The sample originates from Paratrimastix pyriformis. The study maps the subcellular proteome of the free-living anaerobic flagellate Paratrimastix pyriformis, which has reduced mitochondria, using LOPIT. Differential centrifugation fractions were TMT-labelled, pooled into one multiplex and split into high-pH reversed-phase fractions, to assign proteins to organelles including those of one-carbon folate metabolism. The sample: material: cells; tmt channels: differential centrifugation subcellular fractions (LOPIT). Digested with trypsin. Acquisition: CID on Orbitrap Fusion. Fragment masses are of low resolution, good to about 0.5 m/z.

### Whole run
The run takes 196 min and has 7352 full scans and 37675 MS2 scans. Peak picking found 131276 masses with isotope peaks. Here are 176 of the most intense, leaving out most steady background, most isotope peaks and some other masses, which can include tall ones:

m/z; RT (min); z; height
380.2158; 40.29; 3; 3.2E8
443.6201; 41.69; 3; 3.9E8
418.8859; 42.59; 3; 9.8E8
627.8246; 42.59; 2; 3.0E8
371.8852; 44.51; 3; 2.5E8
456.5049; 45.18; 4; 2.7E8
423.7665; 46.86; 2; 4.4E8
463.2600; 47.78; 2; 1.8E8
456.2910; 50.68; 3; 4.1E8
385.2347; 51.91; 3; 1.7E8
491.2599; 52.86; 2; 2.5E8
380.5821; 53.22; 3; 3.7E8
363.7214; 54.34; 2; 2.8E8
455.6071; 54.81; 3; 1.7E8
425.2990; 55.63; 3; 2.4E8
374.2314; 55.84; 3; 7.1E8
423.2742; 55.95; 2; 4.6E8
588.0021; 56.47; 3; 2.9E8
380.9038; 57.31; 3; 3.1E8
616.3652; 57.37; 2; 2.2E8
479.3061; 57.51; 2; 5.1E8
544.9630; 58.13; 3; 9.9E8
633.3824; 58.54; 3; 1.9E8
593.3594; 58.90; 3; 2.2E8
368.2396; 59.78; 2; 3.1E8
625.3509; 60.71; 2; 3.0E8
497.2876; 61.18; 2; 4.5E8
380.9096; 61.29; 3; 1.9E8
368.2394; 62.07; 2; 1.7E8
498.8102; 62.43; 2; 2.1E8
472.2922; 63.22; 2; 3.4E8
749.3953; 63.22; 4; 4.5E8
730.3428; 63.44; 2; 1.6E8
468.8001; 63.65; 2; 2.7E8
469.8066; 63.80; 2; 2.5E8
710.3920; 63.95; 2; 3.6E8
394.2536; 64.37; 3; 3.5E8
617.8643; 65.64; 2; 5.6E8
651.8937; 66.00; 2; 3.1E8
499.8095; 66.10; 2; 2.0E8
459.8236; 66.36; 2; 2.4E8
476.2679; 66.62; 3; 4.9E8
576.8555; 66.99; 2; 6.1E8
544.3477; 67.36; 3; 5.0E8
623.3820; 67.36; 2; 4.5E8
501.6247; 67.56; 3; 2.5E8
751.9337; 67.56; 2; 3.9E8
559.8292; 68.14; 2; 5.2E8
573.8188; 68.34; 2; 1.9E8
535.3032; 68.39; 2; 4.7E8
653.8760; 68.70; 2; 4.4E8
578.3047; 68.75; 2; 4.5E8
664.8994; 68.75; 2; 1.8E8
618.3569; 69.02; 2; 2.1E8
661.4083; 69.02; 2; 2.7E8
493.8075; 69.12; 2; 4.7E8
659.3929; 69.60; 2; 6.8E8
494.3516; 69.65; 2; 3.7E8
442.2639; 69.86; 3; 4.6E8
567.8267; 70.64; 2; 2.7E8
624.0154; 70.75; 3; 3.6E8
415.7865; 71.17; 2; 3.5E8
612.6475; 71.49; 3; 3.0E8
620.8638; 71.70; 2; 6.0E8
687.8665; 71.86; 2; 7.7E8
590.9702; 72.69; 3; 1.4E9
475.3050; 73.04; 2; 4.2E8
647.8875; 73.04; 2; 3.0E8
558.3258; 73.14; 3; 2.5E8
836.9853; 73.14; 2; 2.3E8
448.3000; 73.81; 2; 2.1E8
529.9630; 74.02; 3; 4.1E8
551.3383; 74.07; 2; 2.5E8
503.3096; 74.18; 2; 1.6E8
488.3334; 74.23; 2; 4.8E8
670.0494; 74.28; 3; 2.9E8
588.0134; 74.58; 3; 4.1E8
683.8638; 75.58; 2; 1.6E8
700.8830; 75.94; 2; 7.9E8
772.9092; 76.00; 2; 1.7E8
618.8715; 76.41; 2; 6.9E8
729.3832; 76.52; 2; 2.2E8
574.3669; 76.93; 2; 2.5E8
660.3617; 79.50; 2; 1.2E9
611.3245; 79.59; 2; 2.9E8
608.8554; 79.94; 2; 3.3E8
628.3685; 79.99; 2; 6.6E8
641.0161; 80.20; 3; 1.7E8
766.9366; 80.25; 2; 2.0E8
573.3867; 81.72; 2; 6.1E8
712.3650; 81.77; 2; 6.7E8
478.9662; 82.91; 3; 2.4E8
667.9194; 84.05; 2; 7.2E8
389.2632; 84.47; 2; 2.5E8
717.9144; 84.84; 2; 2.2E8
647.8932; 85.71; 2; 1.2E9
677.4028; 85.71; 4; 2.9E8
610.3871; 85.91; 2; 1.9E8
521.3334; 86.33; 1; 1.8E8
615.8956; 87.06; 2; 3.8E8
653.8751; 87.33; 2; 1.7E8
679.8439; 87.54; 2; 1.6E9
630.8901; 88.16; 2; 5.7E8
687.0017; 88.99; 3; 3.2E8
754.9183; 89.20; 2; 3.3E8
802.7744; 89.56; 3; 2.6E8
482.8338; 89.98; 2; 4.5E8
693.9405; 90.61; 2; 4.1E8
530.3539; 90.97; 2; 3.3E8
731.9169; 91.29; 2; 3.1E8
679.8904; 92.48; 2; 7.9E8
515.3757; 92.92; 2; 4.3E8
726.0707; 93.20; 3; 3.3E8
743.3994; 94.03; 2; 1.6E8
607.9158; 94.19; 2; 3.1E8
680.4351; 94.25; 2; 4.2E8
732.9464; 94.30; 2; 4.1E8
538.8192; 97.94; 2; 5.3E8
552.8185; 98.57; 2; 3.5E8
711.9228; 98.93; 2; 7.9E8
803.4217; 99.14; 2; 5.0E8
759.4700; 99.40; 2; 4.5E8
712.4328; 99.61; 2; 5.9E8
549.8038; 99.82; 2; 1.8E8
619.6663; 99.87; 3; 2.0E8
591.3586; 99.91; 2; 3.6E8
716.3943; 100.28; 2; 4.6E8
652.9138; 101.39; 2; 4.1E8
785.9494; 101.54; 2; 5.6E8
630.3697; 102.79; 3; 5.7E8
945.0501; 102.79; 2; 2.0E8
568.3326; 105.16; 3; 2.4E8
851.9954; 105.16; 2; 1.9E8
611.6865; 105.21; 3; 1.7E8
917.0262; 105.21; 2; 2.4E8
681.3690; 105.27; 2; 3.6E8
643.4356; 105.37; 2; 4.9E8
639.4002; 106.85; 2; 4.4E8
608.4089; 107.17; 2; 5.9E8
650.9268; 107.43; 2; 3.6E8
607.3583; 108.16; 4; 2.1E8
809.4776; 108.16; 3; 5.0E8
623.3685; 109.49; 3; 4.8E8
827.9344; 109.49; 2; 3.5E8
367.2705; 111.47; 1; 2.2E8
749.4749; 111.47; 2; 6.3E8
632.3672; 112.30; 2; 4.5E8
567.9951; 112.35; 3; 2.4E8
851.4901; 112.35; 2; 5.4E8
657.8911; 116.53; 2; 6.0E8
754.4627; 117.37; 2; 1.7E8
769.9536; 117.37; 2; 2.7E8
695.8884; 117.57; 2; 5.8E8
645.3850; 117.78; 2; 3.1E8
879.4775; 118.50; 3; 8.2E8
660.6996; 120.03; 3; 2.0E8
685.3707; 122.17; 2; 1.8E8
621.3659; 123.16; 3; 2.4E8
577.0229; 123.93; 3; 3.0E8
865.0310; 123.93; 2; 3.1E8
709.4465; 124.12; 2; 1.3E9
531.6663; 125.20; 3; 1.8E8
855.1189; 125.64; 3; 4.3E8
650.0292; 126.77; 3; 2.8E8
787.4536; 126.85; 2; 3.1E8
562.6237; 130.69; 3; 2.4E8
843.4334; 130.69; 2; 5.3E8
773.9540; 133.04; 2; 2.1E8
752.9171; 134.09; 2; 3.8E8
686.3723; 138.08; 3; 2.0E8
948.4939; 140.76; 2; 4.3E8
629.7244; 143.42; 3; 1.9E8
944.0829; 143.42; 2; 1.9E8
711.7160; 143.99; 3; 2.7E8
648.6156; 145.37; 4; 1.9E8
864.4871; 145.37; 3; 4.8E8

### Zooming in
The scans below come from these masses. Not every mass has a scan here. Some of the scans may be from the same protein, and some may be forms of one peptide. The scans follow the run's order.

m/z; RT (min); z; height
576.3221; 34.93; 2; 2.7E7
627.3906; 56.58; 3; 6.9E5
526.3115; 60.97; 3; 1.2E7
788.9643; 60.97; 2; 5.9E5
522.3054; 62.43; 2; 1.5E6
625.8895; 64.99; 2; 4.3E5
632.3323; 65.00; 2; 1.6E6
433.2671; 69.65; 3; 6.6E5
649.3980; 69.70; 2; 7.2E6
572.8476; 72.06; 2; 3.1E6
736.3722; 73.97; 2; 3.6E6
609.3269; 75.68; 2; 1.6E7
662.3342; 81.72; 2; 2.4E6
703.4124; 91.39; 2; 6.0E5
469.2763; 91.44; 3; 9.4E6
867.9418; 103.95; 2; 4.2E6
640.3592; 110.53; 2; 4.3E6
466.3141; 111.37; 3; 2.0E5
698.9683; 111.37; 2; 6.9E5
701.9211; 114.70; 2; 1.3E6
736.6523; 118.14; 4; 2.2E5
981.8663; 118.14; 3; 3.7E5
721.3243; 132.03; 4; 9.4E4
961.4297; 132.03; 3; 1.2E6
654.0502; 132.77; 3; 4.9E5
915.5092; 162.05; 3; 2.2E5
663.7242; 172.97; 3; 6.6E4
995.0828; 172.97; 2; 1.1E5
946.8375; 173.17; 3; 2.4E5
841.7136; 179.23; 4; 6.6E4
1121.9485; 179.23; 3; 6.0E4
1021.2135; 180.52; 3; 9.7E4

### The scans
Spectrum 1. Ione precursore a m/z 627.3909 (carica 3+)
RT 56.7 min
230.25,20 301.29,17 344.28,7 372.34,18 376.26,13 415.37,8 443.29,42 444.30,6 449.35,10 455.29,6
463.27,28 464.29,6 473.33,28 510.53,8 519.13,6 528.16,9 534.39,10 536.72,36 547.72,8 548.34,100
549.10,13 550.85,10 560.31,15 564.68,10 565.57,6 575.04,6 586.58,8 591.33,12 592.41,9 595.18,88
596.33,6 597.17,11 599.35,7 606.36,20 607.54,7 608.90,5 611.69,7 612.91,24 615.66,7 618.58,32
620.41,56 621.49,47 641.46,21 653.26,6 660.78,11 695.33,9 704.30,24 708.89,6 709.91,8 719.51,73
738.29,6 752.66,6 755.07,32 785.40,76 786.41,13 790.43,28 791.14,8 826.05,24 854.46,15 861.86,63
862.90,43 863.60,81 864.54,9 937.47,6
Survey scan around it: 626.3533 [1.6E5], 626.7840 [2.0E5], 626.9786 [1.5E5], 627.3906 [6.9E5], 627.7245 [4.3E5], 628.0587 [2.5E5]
Labelled peaks: 376.26 is y1, 473.33 is y2, 560.31 is y3, 785.40 is y5, 620.41 is y7++, 719.51 is y9++, 755.07 is y10++, 790.43 is y11++, 301.29 is b1, 372.34 is b2, 443.29 is b3, 641.46 is b5, 738.29 is b6, 548.34 is b7++, 597.17 is b8++, 660.78 is b9++, 704.30 is b10++, 455.29 is y2-H2O, 344.28 is a2, 415.37 is a3, 444.30 is b3 isotope, 786.41 is y5 isotope
What it could be: {"[TMT6plex]-AAAPTPK[TMT6plex]PQSPK[TMT6plex]": "99%"}
Source protein: Ribosomal protein L1 (PAPYR_10299, A0ABQ8UA40)

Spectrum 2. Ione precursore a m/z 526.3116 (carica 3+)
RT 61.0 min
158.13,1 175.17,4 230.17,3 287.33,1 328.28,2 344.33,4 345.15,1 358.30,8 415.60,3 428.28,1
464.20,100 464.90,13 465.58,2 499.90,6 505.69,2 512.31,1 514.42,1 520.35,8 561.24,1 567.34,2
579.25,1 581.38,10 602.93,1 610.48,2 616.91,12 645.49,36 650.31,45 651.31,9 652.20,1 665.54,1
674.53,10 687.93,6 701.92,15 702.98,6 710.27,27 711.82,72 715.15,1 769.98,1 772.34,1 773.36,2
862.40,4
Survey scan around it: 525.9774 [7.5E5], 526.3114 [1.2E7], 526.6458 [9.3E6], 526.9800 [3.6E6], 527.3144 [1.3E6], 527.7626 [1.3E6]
Labelled peaks: 175.17 is y1, 650.31 is y6, 862.40 is y8, 464.20 is b5++, 499.90 is b6++, 581.38 is b7++, 616.91 is b8++, 645.49 is b9++, 701.92 is b10++, 520.35 is p-H2O+++, 651.31 is y6 isotope
What it could be: {"[TMT6plex]-GAK[TMT6plex]PDAYAGLR": "99%"}
Source protein: Chromatin-remodeling complex ATPase chain Iswi (PAPYR_10354, A0ABQ8UDD0)

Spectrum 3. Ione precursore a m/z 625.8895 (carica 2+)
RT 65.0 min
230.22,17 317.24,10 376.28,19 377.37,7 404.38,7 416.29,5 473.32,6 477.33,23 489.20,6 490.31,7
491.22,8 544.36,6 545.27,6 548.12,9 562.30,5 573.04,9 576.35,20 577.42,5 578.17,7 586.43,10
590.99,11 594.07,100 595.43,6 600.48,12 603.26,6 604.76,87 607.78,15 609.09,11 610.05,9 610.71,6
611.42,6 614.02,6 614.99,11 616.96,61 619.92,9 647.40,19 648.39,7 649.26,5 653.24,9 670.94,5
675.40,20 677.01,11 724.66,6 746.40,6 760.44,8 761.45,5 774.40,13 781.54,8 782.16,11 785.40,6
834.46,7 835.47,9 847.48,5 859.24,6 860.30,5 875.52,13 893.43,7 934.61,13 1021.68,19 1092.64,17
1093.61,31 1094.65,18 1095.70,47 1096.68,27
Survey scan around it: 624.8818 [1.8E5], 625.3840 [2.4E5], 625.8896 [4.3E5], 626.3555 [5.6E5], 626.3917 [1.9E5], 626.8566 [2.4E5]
Labelled peaks: 477.33 is y2, 576.35 is y3, 647.40 is y4, 760.44 is y5, 934.61 is y7, 317.24 is b1, 404.38 is b2, 491.22 is b3, 675.40 is b5, 774.40 is b6, 875.52 is b7, 473.32 is b3-H2O, 586.43 is b4-H2O, 376.28 is y1 or a2, 616.96 is p-H2O++, 577.42 is y3 isotope, 648.39 is y4 isotope, 761.45 is y5 isotope
What it could be: {"[TMT6plex]-SSSLAVTK[TMT6plex]": "99%"}
Source protein: acetyl-CoA C-acetyltransferase (PAPYR_10367, A0ABQ8U685)

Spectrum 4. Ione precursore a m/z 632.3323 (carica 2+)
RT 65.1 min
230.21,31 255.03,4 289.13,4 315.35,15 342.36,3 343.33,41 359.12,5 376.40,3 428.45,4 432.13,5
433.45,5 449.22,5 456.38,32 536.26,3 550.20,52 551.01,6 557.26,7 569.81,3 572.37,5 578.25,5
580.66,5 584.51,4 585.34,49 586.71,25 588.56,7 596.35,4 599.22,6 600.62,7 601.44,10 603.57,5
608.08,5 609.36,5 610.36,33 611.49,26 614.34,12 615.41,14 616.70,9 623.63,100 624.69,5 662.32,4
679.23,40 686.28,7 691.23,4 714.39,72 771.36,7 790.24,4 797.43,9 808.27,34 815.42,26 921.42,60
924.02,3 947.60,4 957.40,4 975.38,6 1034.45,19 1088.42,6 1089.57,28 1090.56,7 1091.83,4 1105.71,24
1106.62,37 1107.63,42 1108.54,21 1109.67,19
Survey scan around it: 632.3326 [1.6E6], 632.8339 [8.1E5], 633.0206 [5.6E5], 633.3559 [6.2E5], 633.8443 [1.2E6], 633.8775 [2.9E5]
Labelled peaks: 289.13 is y2, 449.22 is y3, 550.20 is y4, 679.23 is y5, 808.27 is y6, 921.42 is y7, 343.33 is b1, 456.38 is b2, 585.34 is b3, 714.39 is b4, 815.42 is b5, 975.38 is b6, 1089.57 is b7, 432.13 is y3-NH3, 662.32 is y5-NH3, 790.24 is y6-H2O, 797.43 is b5-H2O, 957.40 is b6-H2O, 315.35 is a1, 428.45 is a2, 557.26 is a3, 623.63 is p-H2O++, 551.01 is y4 isotope, 1090.56 is b7 isotope
What it could be: {"[TMT6plex]-LLEETC[Carbamidomethyl]NR": "99%"}
Source protein: IQ calmodulin-binding motif protein (PAPYR_1826, A0ABQ8URD3)

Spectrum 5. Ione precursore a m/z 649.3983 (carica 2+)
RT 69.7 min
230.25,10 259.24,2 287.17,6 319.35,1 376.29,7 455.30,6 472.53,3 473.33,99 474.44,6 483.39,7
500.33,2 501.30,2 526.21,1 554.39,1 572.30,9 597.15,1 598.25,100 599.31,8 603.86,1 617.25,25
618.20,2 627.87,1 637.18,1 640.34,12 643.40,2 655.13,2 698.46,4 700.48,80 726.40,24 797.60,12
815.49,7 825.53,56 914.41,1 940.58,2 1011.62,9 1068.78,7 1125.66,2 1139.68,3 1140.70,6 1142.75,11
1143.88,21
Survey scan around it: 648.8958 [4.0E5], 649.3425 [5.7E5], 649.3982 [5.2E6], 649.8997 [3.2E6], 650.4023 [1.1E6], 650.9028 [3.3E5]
Labelled peaks: 376.29 is y1, 473.33 is y2, 572.30 is y3, 700.48 is y5, 815.49 is y6, 1011.62 is y8, 287.17 is b1, 483.39 is b3, 598.25 is b4, 726.40 is b6, 825.53 is b7, 554.39 is y3-H2O, 259.24 is a1, 698.46 is a6, 797.60 is y6-H2O or a7, 640.34 is p-H2O++, 474.44 is y2 isotope, 599.31 is b4 isotope
What it could be: {"[TMT6plex]-GPVDGAVPK[TMT6plex]": "99%"}
Source protein: Chromatin-remodeling complex ATPase chain Iswi (PAPYR_10354, A0ABQ8UDD0)

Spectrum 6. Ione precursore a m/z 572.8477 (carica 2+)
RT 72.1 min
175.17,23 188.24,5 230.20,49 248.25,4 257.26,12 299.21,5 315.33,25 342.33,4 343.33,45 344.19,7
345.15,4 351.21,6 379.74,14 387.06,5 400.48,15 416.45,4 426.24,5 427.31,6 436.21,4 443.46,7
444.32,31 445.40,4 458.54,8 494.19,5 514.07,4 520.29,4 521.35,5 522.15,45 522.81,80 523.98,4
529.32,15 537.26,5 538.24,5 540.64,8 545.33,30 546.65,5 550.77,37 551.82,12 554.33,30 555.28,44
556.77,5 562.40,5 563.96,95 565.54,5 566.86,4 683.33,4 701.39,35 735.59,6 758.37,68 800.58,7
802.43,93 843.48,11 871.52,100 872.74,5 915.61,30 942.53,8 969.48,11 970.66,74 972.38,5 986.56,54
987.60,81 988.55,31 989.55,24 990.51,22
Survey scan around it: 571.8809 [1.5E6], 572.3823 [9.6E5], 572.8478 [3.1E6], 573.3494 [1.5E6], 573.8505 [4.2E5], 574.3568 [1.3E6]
Labelled peaks: 175.17 is y1, 701.39 is y6, 351.21 is y6++, 802.43 is y7, 343.33 is b1, 758.37 is b5, 871.52 is b6, 970.66 is b7, 257.26 is y2-NH3, 554.33 is y5-H2O, 315.33 is a1, 416.45 is a2, 545.33 is a3, 843.48 is a6, 444.32 is y4 or b2, 563.96 is p-H2O++
What it could be: {"[TMT6plex]-LTEQGLVR": "99%"}
Source protein: Protein-serine/threonine phosphatase (PAPYR_11856, A0ABQ8U5L6)

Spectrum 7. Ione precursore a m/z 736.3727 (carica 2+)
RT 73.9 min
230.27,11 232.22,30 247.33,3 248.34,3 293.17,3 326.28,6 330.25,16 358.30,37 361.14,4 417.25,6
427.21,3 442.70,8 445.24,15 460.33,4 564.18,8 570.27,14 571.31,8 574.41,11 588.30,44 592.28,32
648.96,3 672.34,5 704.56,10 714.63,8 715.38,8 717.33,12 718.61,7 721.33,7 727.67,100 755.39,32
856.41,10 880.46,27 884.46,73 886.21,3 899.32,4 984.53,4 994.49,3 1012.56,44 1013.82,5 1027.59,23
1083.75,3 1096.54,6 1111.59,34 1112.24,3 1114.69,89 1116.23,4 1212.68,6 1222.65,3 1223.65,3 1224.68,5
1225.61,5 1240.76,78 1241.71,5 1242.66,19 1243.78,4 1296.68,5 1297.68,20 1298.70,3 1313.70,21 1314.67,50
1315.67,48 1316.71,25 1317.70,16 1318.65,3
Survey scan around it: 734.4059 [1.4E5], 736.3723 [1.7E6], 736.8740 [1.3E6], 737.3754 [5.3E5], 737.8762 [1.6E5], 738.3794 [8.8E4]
Labelled peaks: 232.22 is y2, 361.14 is y3, 460.33 is y4, 588.30 is y5, 717.33 is y6, 880.46 is y7, 1027.59 is y8, 1114.69 is y9, 358.30 is b1, 445.24 is b2, 592.28 is b3, 755.39 is b4, 884.46 is b5, 1012.56 is b6, 1111.59 is b7, 1240.76 is b8, 1297.68 is b9, 570.27 is y5-H2O, 1096.54 is y9-H2O, 427.21 is b2-H2O, 574.41 is b3-H2O, 994.49 is b6-H2O, 1222.65 is b8-H2O, 1223.65 is b8-NH3, 330.25 is a1, 417.25 is a2, 984.53 is a6, 1212.68 is a8, 727.67 is p-H2O++, 1241.71 is b8 isotope, 1298.70 is b9 isotope
What it could be: {"[TMT6plex]-QSFYEQVEGR": "99%"}
Source protein: IQ calmodulin-binding motif protein (PAPYR_1826, A0ABQ8URD3)

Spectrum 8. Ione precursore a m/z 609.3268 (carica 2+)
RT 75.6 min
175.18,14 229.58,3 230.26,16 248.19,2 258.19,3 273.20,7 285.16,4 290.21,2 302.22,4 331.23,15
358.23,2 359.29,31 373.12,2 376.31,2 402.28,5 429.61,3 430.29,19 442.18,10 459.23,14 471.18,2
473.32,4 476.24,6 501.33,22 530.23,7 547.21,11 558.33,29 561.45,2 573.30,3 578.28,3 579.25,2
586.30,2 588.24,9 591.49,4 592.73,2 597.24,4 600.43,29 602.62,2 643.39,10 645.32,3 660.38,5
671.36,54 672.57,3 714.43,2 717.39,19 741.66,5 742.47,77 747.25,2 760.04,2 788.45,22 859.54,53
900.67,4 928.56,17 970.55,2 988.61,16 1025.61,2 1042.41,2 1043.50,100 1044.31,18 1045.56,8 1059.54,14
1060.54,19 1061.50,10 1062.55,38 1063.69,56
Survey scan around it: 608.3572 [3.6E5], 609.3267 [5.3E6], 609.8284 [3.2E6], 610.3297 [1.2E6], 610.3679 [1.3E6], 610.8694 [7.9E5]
Labelled peaks: 175.18 is y1, 290.21 is y2, 476.24 is y3, 547.21 is y4, 660.38 is y5, 717.39 is y6, 788.45 is y7, 859.54 is y8, 359.29 is b1, 430.29 is b2, 501.33 is b3, 558.33 is b4, 671.36 is b5, 742.47 is b6, 928.56 is b7, 1043.50 is b8, 273.20 is y2-NH3, 459.23 is y3-NH3, 530.23 is y4-NH3, 1025.61 is b8-H2O, 331.23 is a1, 402.28 is a2, 473.32 is a3, 714.43 is a6, 643.39 is y5-NH3 or a5, 600.43 is p-H2O++, 1044.31 is b8 isotope
What it could be: {"[TMT6plex]-EAAGIAWDR": "99%"}
Source protein: Chromatin-remodeling complex ATPase chain Iswi (PAPYR_10354, A0ABQ8UDD0)

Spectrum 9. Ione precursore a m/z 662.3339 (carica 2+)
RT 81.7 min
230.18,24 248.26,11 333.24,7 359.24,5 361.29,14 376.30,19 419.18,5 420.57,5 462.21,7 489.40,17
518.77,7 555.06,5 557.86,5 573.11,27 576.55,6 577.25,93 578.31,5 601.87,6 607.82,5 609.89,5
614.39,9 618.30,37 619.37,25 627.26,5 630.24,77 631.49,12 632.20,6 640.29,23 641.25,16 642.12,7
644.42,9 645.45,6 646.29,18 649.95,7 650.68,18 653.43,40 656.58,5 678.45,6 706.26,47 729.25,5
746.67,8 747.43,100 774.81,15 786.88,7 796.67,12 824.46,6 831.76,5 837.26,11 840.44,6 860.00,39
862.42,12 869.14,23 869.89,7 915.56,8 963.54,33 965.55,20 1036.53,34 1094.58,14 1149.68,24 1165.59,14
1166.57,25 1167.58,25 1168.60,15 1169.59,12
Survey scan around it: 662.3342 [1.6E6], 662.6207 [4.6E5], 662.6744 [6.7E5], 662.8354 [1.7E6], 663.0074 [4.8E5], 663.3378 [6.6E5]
Labelled peaks: 359.24 is y3, 618.30 is y5, 747.43 is y6, 862.42 is y7, 963.54 is y8, 361.29 is b1, 462.21 is b2, 577.25 is b3, 706.26 is b4, 837.26 is b5, 965.55 is b6, 1036.53 is b7, 1149.68 is b8, 333.24 is a1, 678.45 is a4, 653.43 is p-H2O++, 578.31 is b3 isotope
What it could be: {"[TMT6plex]-MTDEMQALR": "99%"}
Source protein: IQ calmodulin-binding motif protein (PAPYR_1826, A0ABQ8URD3)

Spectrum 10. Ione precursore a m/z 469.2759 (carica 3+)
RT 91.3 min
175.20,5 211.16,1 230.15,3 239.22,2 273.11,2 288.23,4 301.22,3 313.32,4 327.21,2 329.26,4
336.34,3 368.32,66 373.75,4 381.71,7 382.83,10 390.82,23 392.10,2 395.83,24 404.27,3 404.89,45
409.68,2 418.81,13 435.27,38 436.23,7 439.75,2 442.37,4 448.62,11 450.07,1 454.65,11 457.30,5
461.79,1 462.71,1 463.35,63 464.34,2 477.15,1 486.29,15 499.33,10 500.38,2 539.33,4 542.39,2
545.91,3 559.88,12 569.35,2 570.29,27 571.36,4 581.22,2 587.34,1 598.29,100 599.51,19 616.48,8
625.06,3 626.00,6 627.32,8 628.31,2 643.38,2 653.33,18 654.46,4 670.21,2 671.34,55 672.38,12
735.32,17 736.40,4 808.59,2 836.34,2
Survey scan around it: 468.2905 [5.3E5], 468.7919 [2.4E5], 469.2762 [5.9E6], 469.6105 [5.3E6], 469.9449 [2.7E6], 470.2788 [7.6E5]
Labelled peaks: 175.20 is y1, 288.23 is y2, 435.27 is y3, 598.29 is y4, 735.32 is y5, 368.32 is y5++, 836.34 is y6, 418.81 is y6++, 454.65 is y7++, 539.33 is y9++, 329.26 is b1, 442.37 is b2, 499.33 is b3, 570.29 is b4, 671.34 is b5, 336.34 is b5++, 808.59 is b6, 404.89 is b6++, 486.29 is b7++, 559.88 is b8++, 616.48 is b9++, 581.22 is y4-NH3, 409.68 is y6-H2O++, 653.33 is b5-H2O, 395.83 is b6-H2O++, 301.22 is a1, 463.35 is p-H2O+++, 436.23 is y3 isotope, 500.38 is b3 isotope, 571.36 is b4 isotope, 654.46 is b5-H2O isotope, 672.38 is b5 isotope, 736.40 is y5 isotope
What it could be: {"[TMT6plex]-VLGATHYFLR": "99%"}
Source protein: Ribosomal protein L1 (PAPYR_10299, A0ABQ8UA40)

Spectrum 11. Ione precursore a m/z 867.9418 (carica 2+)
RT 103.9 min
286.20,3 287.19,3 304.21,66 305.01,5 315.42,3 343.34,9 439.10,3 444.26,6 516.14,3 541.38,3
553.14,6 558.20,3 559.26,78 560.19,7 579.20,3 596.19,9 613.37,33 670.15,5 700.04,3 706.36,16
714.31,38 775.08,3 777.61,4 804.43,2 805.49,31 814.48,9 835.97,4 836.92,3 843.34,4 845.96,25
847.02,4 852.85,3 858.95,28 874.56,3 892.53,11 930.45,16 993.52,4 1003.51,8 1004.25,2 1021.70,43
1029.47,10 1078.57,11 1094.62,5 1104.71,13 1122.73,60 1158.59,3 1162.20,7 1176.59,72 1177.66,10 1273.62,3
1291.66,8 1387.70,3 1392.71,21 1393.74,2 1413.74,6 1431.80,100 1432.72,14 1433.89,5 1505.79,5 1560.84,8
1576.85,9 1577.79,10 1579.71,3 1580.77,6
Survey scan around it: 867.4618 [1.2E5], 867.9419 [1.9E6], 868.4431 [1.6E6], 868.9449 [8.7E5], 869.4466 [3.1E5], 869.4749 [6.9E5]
Labelled peaks: -
What it could be: none found

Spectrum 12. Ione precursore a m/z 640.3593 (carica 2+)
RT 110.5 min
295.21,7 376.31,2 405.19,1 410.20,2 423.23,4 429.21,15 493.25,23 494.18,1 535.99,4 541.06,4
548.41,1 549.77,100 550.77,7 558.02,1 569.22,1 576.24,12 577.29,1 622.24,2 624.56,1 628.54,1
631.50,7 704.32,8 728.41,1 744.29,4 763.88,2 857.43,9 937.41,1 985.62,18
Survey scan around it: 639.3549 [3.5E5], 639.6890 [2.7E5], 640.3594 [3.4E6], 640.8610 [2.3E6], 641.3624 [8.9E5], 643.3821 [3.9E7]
Labelled peaks: 295.21 is y2, 423.23 is y3, 704.32 is y6, 576.24 is b4, 744.29 is b6, 857.43 is b7, 985.62 is b8, 631.50 is p-H2O++, 577.29 is b4 isotope
What it could be: {"[TMT6plex]-GSTTPALQIY": "90%"}
Source protein: Ribosomal protein L1 (PAPYR_10299, A0ABQ8UA40)

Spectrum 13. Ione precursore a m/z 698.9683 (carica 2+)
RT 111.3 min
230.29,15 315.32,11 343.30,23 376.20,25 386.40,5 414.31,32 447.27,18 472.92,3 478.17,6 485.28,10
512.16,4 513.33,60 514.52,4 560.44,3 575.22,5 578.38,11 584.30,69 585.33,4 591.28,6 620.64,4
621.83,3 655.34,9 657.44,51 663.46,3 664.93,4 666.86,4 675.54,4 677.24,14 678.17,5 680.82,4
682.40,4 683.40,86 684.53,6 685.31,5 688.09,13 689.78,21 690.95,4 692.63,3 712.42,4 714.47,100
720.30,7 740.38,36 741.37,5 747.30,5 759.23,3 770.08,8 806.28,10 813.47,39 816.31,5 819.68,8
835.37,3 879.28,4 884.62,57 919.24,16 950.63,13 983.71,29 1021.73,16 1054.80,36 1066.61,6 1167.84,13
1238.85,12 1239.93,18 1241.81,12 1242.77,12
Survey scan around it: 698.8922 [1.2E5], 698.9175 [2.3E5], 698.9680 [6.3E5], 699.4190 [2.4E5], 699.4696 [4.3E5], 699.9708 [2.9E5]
Labelled peaks: 376.20 is y1, 447.27 is y2, 560.44 is y3, 657.44 is y4, 714.47 is y5, 813.47 is y6, 884.62 is y7, 983.71 is y8, 1054.80 is y9, 343.30 is b1, 414.31 is b2, 513.33 is b3, 584.30 is b4, 683.40 is b5, 740.38 is b6, 950.63 is b8, 1021.73 is b9, 819.68 is b7-H2O, 315.32 is a1, 386.40 is a2, 485.28 is a3, 712.42 is a6, 689.78 is p-H2O++, 514.52 is b3 isotope, 585.33 is b4 isotope, 684.53 is b5 isotope, 741.37 is b6 isotope
What it could be: {"[TMT6plex]-LAVAVGPLAK[TMT6plex]": "99%"}
Source protein: Vacuolar protein sorting-associated protein 13 (PAPYR_3397, A0ABQ8UMH0)

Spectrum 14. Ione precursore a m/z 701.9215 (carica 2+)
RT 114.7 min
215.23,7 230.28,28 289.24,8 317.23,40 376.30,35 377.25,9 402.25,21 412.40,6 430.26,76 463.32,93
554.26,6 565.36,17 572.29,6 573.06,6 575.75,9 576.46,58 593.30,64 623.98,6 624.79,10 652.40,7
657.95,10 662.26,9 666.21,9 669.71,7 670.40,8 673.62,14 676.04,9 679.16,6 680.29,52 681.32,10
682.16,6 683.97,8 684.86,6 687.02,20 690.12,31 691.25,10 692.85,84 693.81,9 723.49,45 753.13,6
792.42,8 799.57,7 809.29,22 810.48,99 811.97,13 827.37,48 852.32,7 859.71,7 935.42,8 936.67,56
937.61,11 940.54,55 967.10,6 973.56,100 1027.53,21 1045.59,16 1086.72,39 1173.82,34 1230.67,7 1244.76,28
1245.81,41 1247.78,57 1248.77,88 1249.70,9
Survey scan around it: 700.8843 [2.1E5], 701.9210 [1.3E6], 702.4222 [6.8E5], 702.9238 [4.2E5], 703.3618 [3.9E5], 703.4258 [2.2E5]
Labelled peaks: 376.30 is y1, 463.32 is y2, 576.46 is y3, 723.49 is y4, 810.48 is y5, 973.56 is y6, 1086.72 is y7, 317.23 is b1, 430.26 is b2, 593.30 is b3, 680.29 is b4, 827.37 is b5, 940.54 is b6, 1027.53 is b7, 792.42 is y5-H2O, 412.40 is b2-H2O, 289.24 is a1, 402.25 is a2, 565.36 is a3, 652.40 is a4, 692.85 is p-H2O++, 377.25 is y1 isotope, 681.32 is b4 isotope
What it could be: {"[TMT6plex]-SLYSFISK[TMT6plex]": "99%"}
Source protein: Ribosomal protein L1 (PAPYR_10299, A0ABQ8UA40)

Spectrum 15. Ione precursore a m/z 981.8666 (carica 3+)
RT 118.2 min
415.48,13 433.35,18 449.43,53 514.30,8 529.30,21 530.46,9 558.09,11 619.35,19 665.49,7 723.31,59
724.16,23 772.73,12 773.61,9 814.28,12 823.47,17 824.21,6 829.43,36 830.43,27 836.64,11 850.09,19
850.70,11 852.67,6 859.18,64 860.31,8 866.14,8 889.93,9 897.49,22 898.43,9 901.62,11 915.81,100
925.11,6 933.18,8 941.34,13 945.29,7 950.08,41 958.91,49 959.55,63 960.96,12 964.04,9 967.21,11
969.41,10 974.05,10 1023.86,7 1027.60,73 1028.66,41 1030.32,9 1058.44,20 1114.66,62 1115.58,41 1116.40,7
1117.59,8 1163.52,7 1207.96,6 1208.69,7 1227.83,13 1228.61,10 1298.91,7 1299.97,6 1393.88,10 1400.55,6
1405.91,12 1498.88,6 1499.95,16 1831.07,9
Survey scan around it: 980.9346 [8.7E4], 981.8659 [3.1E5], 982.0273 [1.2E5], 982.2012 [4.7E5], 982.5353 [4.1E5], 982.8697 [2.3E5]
Labelled peaks: 433.35 is y2, 619.35 is y4, 829.43 is y6, 415.48 is y6++, 1027.60 is y8, 514.30 is y8++, 1114.66 is y9, 558.09 is y9++, 1227.83 is y10, 1298.91 is y11, 1498.88 is y13, 1023.86 is y18++, 1207.96 is y21++, 529.30 is b3, 897.49 is b6, 449.43 is b6++, 723.31 is b11++, 772.73 is b12++, 823.47 is b13++, 859.18 is b14++, 915.81 is b15++, 958.91 is b16++, 1058.44 is b18++, 1163.52 is b20++, 850.09 is b14-H2O++, 950.08 is b16-H2O++, 530.46 is b3 isotope, 898.43 is b6 isotope, 1028.66 is y8 isotope, 1115.58 is y9 isotope, 1299.97 is y11 isotope
What it could be: {"[TMT6plex]-LADRPN[Deamidated]GNYVDVTAISPTPLGEGK[TMT6plex]": "95%"}
Source protein: formate--tetrahydrofolate ligase (PAPYR_5119, A0ABQ8ULD5)

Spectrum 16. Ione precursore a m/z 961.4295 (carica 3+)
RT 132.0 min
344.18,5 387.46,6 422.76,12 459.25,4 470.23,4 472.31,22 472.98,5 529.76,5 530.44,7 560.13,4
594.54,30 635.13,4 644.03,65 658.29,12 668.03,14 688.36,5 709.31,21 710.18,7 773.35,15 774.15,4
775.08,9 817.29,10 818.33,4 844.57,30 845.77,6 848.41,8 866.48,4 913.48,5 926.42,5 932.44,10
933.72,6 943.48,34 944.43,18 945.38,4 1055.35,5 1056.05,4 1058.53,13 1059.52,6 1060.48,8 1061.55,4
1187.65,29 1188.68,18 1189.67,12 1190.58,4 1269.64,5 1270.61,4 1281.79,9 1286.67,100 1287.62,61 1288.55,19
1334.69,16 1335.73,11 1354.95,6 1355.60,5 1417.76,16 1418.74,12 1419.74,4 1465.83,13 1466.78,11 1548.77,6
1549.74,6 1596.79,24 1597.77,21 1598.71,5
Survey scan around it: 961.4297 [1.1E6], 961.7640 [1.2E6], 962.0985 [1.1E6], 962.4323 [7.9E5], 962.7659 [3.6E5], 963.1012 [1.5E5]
Labelled peaks: 459.25 is y3, 688.36 is y5, 817.29 is y6, 932.44 is y7, 1060.48 is y8, 1286.67 is y10, 644.03 is y10++, 1417.76 is y11, 709.31 is y11++, 1548.77 is y12, 775.08 is y12++, 848.41 is y13++, 344.18 is b1, 530.44 is b2, 658.29 is b3, 773.35 is b4, 844.57 is b5, 422.76 is b5++, 943.48 is b6, 472.31 is b6++, 1058.53 is b7, 1187.65 is b8, 594.54 is b8++, 1334.69 is b9, 668.03 is b9++, 1465.83 is b10, 1596.79 is b11, 1354.95 is b20++, 1269.64 is y10-NH3, 818.33 is y6 isotope, 944.43 is b6 isotope, 1059.52 is b7 isotope, 1061.55 is y8 isotope, 1188.68 is b8 isotope, 1270.61 is y10-NH3 isotope, 1287.62 is y10 isotope, 1335.73 is b9 isotope, 1418.74 is y11 isotope, 1466.78 is b10 isotope, 1549.74 is y12 isotope, 1597.77 is b11 isotope
What it could be: {"[TMT6plex]-NWQDAVDEFMMPEQDEQTHFR": "99%"}
Source protein: Prefoldin subunit 4 (PAPYR_5863, A0ABQ8UJ83)

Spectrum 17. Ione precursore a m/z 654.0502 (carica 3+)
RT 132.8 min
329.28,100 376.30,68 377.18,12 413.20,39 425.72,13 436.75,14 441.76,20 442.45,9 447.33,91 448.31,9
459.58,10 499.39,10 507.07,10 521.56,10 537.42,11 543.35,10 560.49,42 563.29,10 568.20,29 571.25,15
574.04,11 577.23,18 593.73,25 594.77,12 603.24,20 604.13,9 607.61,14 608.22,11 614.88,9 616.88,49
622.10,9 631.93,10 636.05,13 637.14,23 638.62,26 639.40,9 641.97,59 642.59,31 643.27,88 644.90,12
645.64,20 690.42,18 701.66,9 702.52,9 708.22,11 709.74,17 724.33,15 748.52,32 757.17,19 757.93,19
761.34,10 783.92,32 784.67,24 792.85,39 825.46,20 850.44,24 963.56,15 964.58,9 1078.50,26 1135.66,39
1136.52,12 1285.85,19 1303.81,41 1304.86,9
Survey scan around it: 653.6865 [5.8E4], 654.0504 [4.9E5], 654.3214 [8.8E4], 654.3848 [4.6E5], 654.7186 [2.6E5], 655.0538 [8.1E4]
Labelled peaks: 376.30 is y1, 447.33 is y2, 560.49 is y3, 329.28 is y4++, 825.46 is y6, 413.20 is y6++, 441.76 is y7++, 499.39 is y8++, 636.05 is y10++, 577.23 is b3, 690.42 is b4, 850.44 is b5, 963.56 is b6, 1078.50 is b7, 1135.66 is b8, 568.20 is b8++, 616.88 is b9++, 1303.81 is b10, 792.85 is b13++, 543.35 is y3-NH3, 643.27 is b10-H2O++, 748.52 is b12-H2O++, 783.92 is b13-H2O++, 377.18 is y1 isotope, 448.31 is y2 isotope, 964.58 is b6 isotope, 1136.52 is b8 isotope, 1304.86 is b10 isotope
What it could be: {"[TMT6plex]-ALYLC[Carbamidomethyl]LDGPAPLAK[TMT6plex]": "99%"}
Source protein: 5'-3' exoribonuclease 1 (PAPYR_4387, A0ABQ8UK96)

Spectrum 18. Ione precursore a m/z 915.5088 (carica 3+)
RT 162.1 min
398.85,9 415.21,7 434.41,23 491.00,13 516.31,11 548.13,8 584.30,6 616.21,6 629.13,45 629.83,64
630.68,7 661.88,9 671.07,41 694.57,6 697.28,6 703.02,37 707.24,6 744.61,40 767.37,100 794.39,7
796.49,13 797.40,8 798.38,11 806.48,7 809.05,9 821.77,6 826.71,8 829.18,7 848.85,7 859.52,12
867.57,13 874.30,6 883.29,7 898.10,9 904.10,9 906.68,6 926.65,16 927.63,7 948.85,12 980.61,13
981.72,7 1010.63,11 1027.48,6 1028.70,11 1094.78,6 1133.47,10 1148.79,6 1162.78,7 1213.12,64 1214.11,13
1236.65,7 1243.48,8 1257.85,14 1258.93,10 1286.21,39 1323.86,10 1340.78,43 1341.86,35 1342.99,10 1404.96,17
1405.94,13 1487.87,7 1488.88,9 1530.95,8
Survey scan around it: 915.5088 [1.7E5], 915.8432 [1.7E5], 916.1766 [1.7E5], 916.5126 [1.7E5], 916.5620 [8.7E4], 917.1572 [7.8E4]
Labelled peaks: 516.31 is y4, 415.21 is y7++, 926.65 is y8, 1027.48 is y9, 1340.78 is y12, 671.07 is y12++, 1487.87 is y13, 744.61 is y13++, 883.29 is y15++, 584.30 is b4, 796.49 is b6, 398.85 is b6++, 867.57 is b7, 434.41 is b7++, 980.61 is b8, 491.00 is b8++, 1094.78 is b9, 1257.85 is b10, 1404.96 is b11, 703.02 is b11++, 859.52 is b14++, 1010.63 is y9-NH3, 661.88 is y12-H2O++, 797.40 is b6 isotope, 927.63 is y8 isotope, 981.72 is b8 isotope, 1258.93 is b10 isotope, 1341.86 is y12 isotope, 1405.94 is b11 isotope
What it could be: {"[TMT6plex]-GVPTLVAINYFPTDTPAEIELVR": "99%"}
Source protein: formate--tetrahydrofolate ligase (PAPYR_5119, A0ABQ8ULD5)

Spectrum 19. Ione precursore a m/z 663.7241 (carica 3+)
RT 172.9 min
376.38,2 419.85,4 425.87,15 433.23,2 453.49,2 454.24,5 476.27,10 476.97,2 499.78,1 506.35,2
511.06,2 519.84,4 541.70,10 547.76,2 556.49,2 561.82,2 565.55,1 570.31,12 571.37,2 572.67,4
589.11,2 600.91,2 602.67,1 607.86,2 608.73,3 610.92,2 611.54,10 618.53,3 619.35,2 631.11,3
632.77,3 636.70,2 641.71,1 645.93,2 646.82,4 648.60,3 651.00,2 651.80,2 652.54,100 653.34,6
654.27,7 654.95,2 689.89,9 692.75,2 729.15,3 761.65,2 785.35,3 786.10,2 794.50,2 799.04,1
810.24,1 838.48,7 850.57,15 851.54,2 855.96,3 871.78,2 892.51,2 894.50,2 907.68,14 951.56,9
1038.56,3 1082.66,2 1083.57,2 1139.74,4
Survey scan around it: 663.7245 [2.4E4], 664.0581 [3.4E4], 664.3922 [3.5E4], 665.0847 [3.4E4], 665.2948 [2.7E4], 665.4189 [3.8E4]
Labelled peaks: 611.54 is y5, 850.57 is y8, 425.87 is y8++, 907.68 is y9, 454.24 is y9++, 1038.56 is y10, 519.84 is y10++, 838.48 is b5, 951.56 is b6, 476.27 is b6++, 541.70 is b7++, 1139.74 is b8, 570.31 is b8++, 689.89 is b11++, 851.54 is y8 isotope
What it could be: {"[TMT6plex]-FYLANLMGPAAPLLLR": "90%"}
Source protein: Vacuolar protein sorting-associated protein 13 (PAPYR_3397, A0ABQ8UMH0)

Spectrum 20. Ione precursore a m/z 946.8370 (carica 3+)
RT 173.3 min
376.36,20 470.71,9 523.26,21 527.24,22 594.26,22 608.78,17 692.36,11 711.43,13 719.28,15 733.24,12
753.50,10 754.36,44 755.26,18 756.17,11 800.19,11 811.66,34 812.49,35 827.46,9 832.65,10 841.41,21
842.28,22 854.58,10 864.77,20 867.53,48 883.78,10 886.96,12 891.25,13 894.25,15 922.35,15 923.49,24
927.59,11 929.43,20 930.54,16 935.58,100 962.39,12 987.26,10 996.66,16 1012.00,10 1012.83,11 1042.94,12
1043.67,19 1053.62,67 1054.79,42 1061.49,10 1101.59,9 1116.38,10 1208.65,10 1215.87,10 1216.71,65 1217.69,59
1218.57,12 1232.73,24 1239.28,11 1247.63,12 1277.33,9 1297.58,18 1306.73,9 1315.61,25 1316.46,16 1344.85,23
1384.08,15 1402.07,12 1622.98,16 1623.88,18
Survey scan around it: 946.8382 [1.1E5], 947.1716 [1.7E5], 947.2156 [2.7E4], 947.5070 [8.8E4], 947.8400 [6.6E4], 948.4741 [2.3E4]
Labelled peaks: 376.36 is y1, 523.26 is y2, 594.26 is y3, 754.36 is y4, 867.53 is y5, 811.66 is y13++, 841.41 is b5, 1216.71 is b8, 1042.94 is b17++, 1053.62 is y6 or b7, 755.26 is y4 isotope, 1217.69 is b8 isotope
What it could be: {"[TMT6plex]-YSTFLVLYPTGAGGEWLC[Carbamidomethyl]AFK[TMT6plex]": "99%"}
Source protein: very-long-chain (3R)-3-hydroxyacyl-CoA dehydratase (PAPYR_2435, A0ABQ8UVI1)

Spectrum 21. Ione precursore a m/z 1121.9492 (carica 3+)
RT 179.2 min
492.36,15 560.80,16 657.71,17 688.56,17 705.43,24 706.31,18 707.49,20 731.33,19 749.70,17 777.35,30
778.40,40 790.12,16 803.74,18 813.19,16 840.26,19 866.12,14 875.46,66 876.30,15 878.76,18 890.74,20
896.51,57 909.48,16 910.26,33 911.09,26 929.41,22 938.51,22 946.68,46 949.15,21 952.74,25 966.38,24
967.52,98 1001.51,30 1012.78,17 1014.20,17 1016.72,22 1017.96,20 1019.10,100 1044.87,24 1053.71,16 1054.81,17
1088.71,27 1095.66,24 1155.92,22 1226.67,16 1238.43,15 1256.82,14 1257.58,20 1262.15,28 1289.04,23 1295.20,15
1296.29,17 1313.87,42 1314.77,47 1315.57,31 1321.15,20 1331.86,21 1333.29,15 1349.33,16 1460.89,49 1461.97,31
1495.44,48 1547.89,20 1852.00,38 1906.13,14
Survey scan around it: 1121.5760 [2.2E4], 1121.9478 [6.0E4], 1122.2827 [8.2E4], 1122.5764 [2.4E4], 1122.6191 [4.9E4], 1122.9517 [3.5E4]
Labelled peaks: 777.35 is y5, 890.74 is y6, 1313.87 is y11, 1460.89 is y12, 909.48 is y16++, 1289.04 is y24++, 1001.51 is b7, 1088.71 is b8, 1331.86 is b11, 1547.89 is b13, 952.74 is b17++, 1256.82 is b10-H2O, 1461.97 is y12 isotope
What it could be: {"[TMT6plex]-TLTELTLSSVGSEDAGIFPLAAAIAENSK[TMT6plex]": "90%"}
Source protein: Protein-serine/threonine phosphatase (PAPYR_11856, A0ABQ8U5L6)

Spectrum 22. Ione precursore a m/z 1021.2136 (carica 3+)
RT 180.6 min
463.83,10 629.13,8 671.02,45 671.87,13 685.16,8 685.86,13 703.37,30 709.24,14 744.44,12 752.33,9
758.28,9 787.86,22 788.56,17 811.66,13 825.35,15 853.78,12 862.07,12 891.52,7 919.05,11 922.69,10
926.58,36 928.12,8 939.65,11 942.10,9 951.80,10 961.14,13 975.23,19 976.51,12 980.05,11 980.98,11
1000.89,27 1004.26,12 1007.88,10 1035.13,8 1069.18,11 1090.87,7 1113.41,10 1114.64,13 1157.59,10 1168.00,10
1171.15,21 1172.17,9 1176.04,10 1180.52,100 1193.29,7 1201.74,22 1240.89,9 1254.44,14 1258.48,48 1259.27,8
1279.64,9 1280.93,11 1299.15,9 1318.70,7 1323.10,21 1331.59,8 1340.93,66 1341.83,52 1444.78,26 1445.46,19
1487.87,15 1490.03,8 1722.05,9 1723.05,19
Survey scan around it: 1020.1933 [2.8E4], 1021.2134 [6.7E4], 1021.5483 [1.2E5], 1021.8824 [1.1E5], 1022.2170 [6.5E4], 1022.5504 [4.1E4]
Against scan 18, the neutral mass is about 317.11 Da heavier. Shared peaks include scan 18's y8, y12, y12++, y13 and y13++. Moved by the same mass: scan 18's b11 to 1722.05 (b16 here).
Labelled peaks: 758.28 is y6, 926.58 is y8, 463.83 is y8++, 1340.93 is y12, 671.02 is y12++, 1487.87 is y13, 744.44 is y13++, 939.65 is y16++, 975.23 is y17++, 1180.52 is y21++, 1258.48 is y23++, 1331.59 is y24++, 703.37 is b7, 787.86 is b15++, 1722.05 is b16, 951.80 is b18-H2O++, 1341.83 is y12 isotope
What it could be: {"NATLFGVPTLVAINYFPTDTPAEIELVR": "90%"}
Source protein: formate--tetrahydrofolate ligase (PAPYR_5119, A0ABQ8ULD5)

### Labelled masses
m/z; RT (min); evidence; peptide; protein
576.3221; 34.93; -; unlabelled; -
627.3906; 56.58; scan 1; [TMT6plex]-AAAPTPK[TMT6plex]PQSPK[TMT6plex]; Ribosomal protein L1 (A0ABQ8UA40)
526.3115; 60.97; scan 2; [TMT6plex]-GAK[TMT6plex]PDAYAGLR; Chromatin-remodeling complex ATPase chain Iswi (A0ABQ8UDD0)
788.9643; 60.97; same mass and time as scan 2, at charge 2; [TMT6plex]-GAK[TMT6plex]PDAYAGLR; Chromatin-remodeling complex ATPase chain Iswi (A0ABQ8UDD0)
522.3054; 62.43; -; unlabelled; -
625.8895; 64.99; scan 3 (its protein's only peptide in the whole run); [TMT6plex]-SSSLAVTK[TMT6plex]; acetyl-CoA C-acetyltransferase (A0ABQ8U685) (rests on one peptide)
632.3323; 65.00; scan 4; [TMT6plex]-LLEETC[Carbamidomethyl]NR; IQ calmodulin-binding motif protein (A0ABQ8URD3)
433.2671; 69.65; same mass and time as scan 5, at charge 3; [TMT6plex]-GPVDGAVPK[TMT6plex]; Chromatin-remodeling complex ATPase chain Iswi (A0ABQ8UDD0)
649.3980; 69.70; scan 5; [TMT6plex]-GPVDGAVPK[TMT6plex]; Chromatin-remodeling complex ATPase chain Iswi (A0ABQ8UDD0)
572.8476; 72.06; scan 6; [TMT6plex]-LTEQGLVR; Protein-serine/threonine phosphatase (A0ABQ8U5L6)
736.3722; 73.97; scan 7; [TMT6plex]-QSFYEQVEGR; IQ calmodulin-binding motif protein (A0ABQ8URD3)
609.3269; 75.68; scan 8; [TMT6plex]-EAAGIAWDR; Chromatin-remodeling complex ATPase chain Iswi (A0ABQ8UDD0)
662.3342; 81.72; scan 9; [TMT6plex]-MTDEMQALR; IQ calmodulin-binding motif protein (A0ABQ8URD3)
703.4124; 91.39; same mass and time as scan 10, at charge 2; [TMT6plex]-VLGATHYFLR; Ribosomal protein L1 (A0ABQ8UA40)
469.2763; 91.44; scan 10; [TMT6plex]-VLGATHYFLR; Ribosomal protein L1 (A0ABQ8UA40)
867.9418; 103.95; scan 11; unlabelled; -
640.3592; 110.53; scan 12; [TMT6plex]-GSTTPALQIY; Ribosomal protein L1 (A0ABQ8UA40)
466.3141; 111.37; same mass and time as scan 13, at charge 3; [TMT6plex]-LAVAVGPLAK[TMT6plex]; Vacuolar protein sorting-associated protein 13 (A0ABQ8UMH0)
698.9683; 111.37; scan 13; [TMT6plex]-LAVAVGPLAK[TMT6plex]; Vacuolar protein sorting-associated protein 13 (A0ABQ8UMH0)
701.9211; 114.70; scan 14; [TMT6plex]-SLYSFISK[TMT6plex]; Ribosomal protein L1 (A0ABQ8UA40)
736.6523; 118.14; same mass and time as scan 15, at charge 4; [TMT6plex]-LADRPN[Deamidated]GNYVDVTAISPTPLGEGK[TMT6plex]; formate--tetrahydrofolate ligase (A0ABQ8ULD5)
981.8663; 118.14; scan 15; [TMT6plex]-LADRPN[Deamidated]GNYVDVTAISPTPLGEGK[TMT6plex]; formate--tetrahydrofolate ligase (A0ABQ8ULD5)
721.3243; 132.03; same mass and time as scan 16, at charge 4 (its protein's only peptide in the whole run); [TMT6plex]-NWQDAVDEFMMPEQDEQTHFR; Prefoldin subunit 4 (A0ABQ8UJ83) (rests on one peptide)
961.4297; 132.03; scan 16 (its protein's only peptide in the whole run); [TMT6plex]-NWQDAVDEFMMPEQDEQTHFR; Prefoldin subunit 4 (A0ABQ8UJ83) (rests on one peptide)
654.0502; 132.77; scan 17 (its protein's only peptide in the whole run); [TMT6plex]-ALYLC[Carbamidomethyl]LDGPAPLAK[TMT6plex]; 5'-3' exoribonuclease 1 (A0ABQ8UK96) (rests on one peptide)
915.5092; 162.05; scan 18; [TMT6plex]-GVPTLVAINYFPTDTPAEIELVR; formate--tetrahydrofolate ligase (A0ABQ8ULD5)
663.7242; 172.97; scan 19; [TMT6plex]-FYLANLMGPAAPLLLR; Vacuolar protein sorting-associated protein 13 (A0ABQ8UMH0)
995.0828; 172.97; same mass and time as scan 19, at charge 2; [TMT6plex]-FYLANLMGPAAPLLLR; Vacuolar protein sorting-associated protein 13 (A0ABQ8UMH0)
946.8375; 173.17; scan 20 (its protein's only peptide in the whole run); [TMT6plex]-YSTFLVLYPTGAGGEWLC[Carbamidomethyl]AFK[TMT6plex]; very-long-chain (3R)-3-hydroxyacyl-CoA dehydratase (A0ABQ8UVI1) (rests on one peptide)
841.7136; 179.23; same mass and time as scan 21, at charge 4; [TMT6plex]-TLTELTLSSVGSEDAGIFPLAAAIAENSK[TMT6plex]; Protein-serine/threonine phosphatase (A0ABQ8U5L6)
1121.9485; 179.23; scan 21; [TMT6plex]-TLTELTLSSVGSEDAGIFPLAAAIAENSK[TMT6plex]; Protein-serine/threonine phosphatase (A0ABQ8U5L6)
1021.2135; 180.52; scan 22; NATLFGVPTLVAINYFPTDTPAEIELVR; formate--tetrahydrofolate ligase (A0ABQ8ULD5)

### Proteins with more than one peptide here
- Scans 1, 10, 12 and 14: 4 peptides of Ribosomal protein L1 (PAPYR_10299, A0ABQ8UA40). These scans cover residues 12-19, 184-193, 254-263 and 498-509 of its 531 residues.
- Scans 2, 5 and 8: 3 peptides of Chromatin-remodeling complex ATPase chain Iswi (PAPYR_10354, A0ABQ8UDD0). These scans cover residues 78-88, 205-213 and 242-250 of its 1086 residues.
- Scans 4, 7 and 9: 3 peptides of IQ calmodulin-binding motif protein (PAPYR_1826, A0ABQ8URD3). These scans cover residues 62-71, 209-217 and 266-273 of its 280 residues.
- Scans 6 and 21: 2 peptides of Protein-serine/threonine phosphatase (PAPYR_11856, A0ABQ8U5L6). These scans cover residues 169-197 and 269-276 of its 1244 residues.
- Scans 13 and 19: 2 peptides of Vacuolar protein sorting-associated protein 13 (PAPYR_3397, A0ABQ8UMH0). These scans cover residues 1090-1105 and 1387-1396 of its 2118 residues.
- Scans 15, 18 and 22: 3 peptides of formate--tetrahydrofolate ligase (PAPYR_5119, A0ABQ8ULD5). These scans cover residues 61-84 and 493-520 of its 684 residues.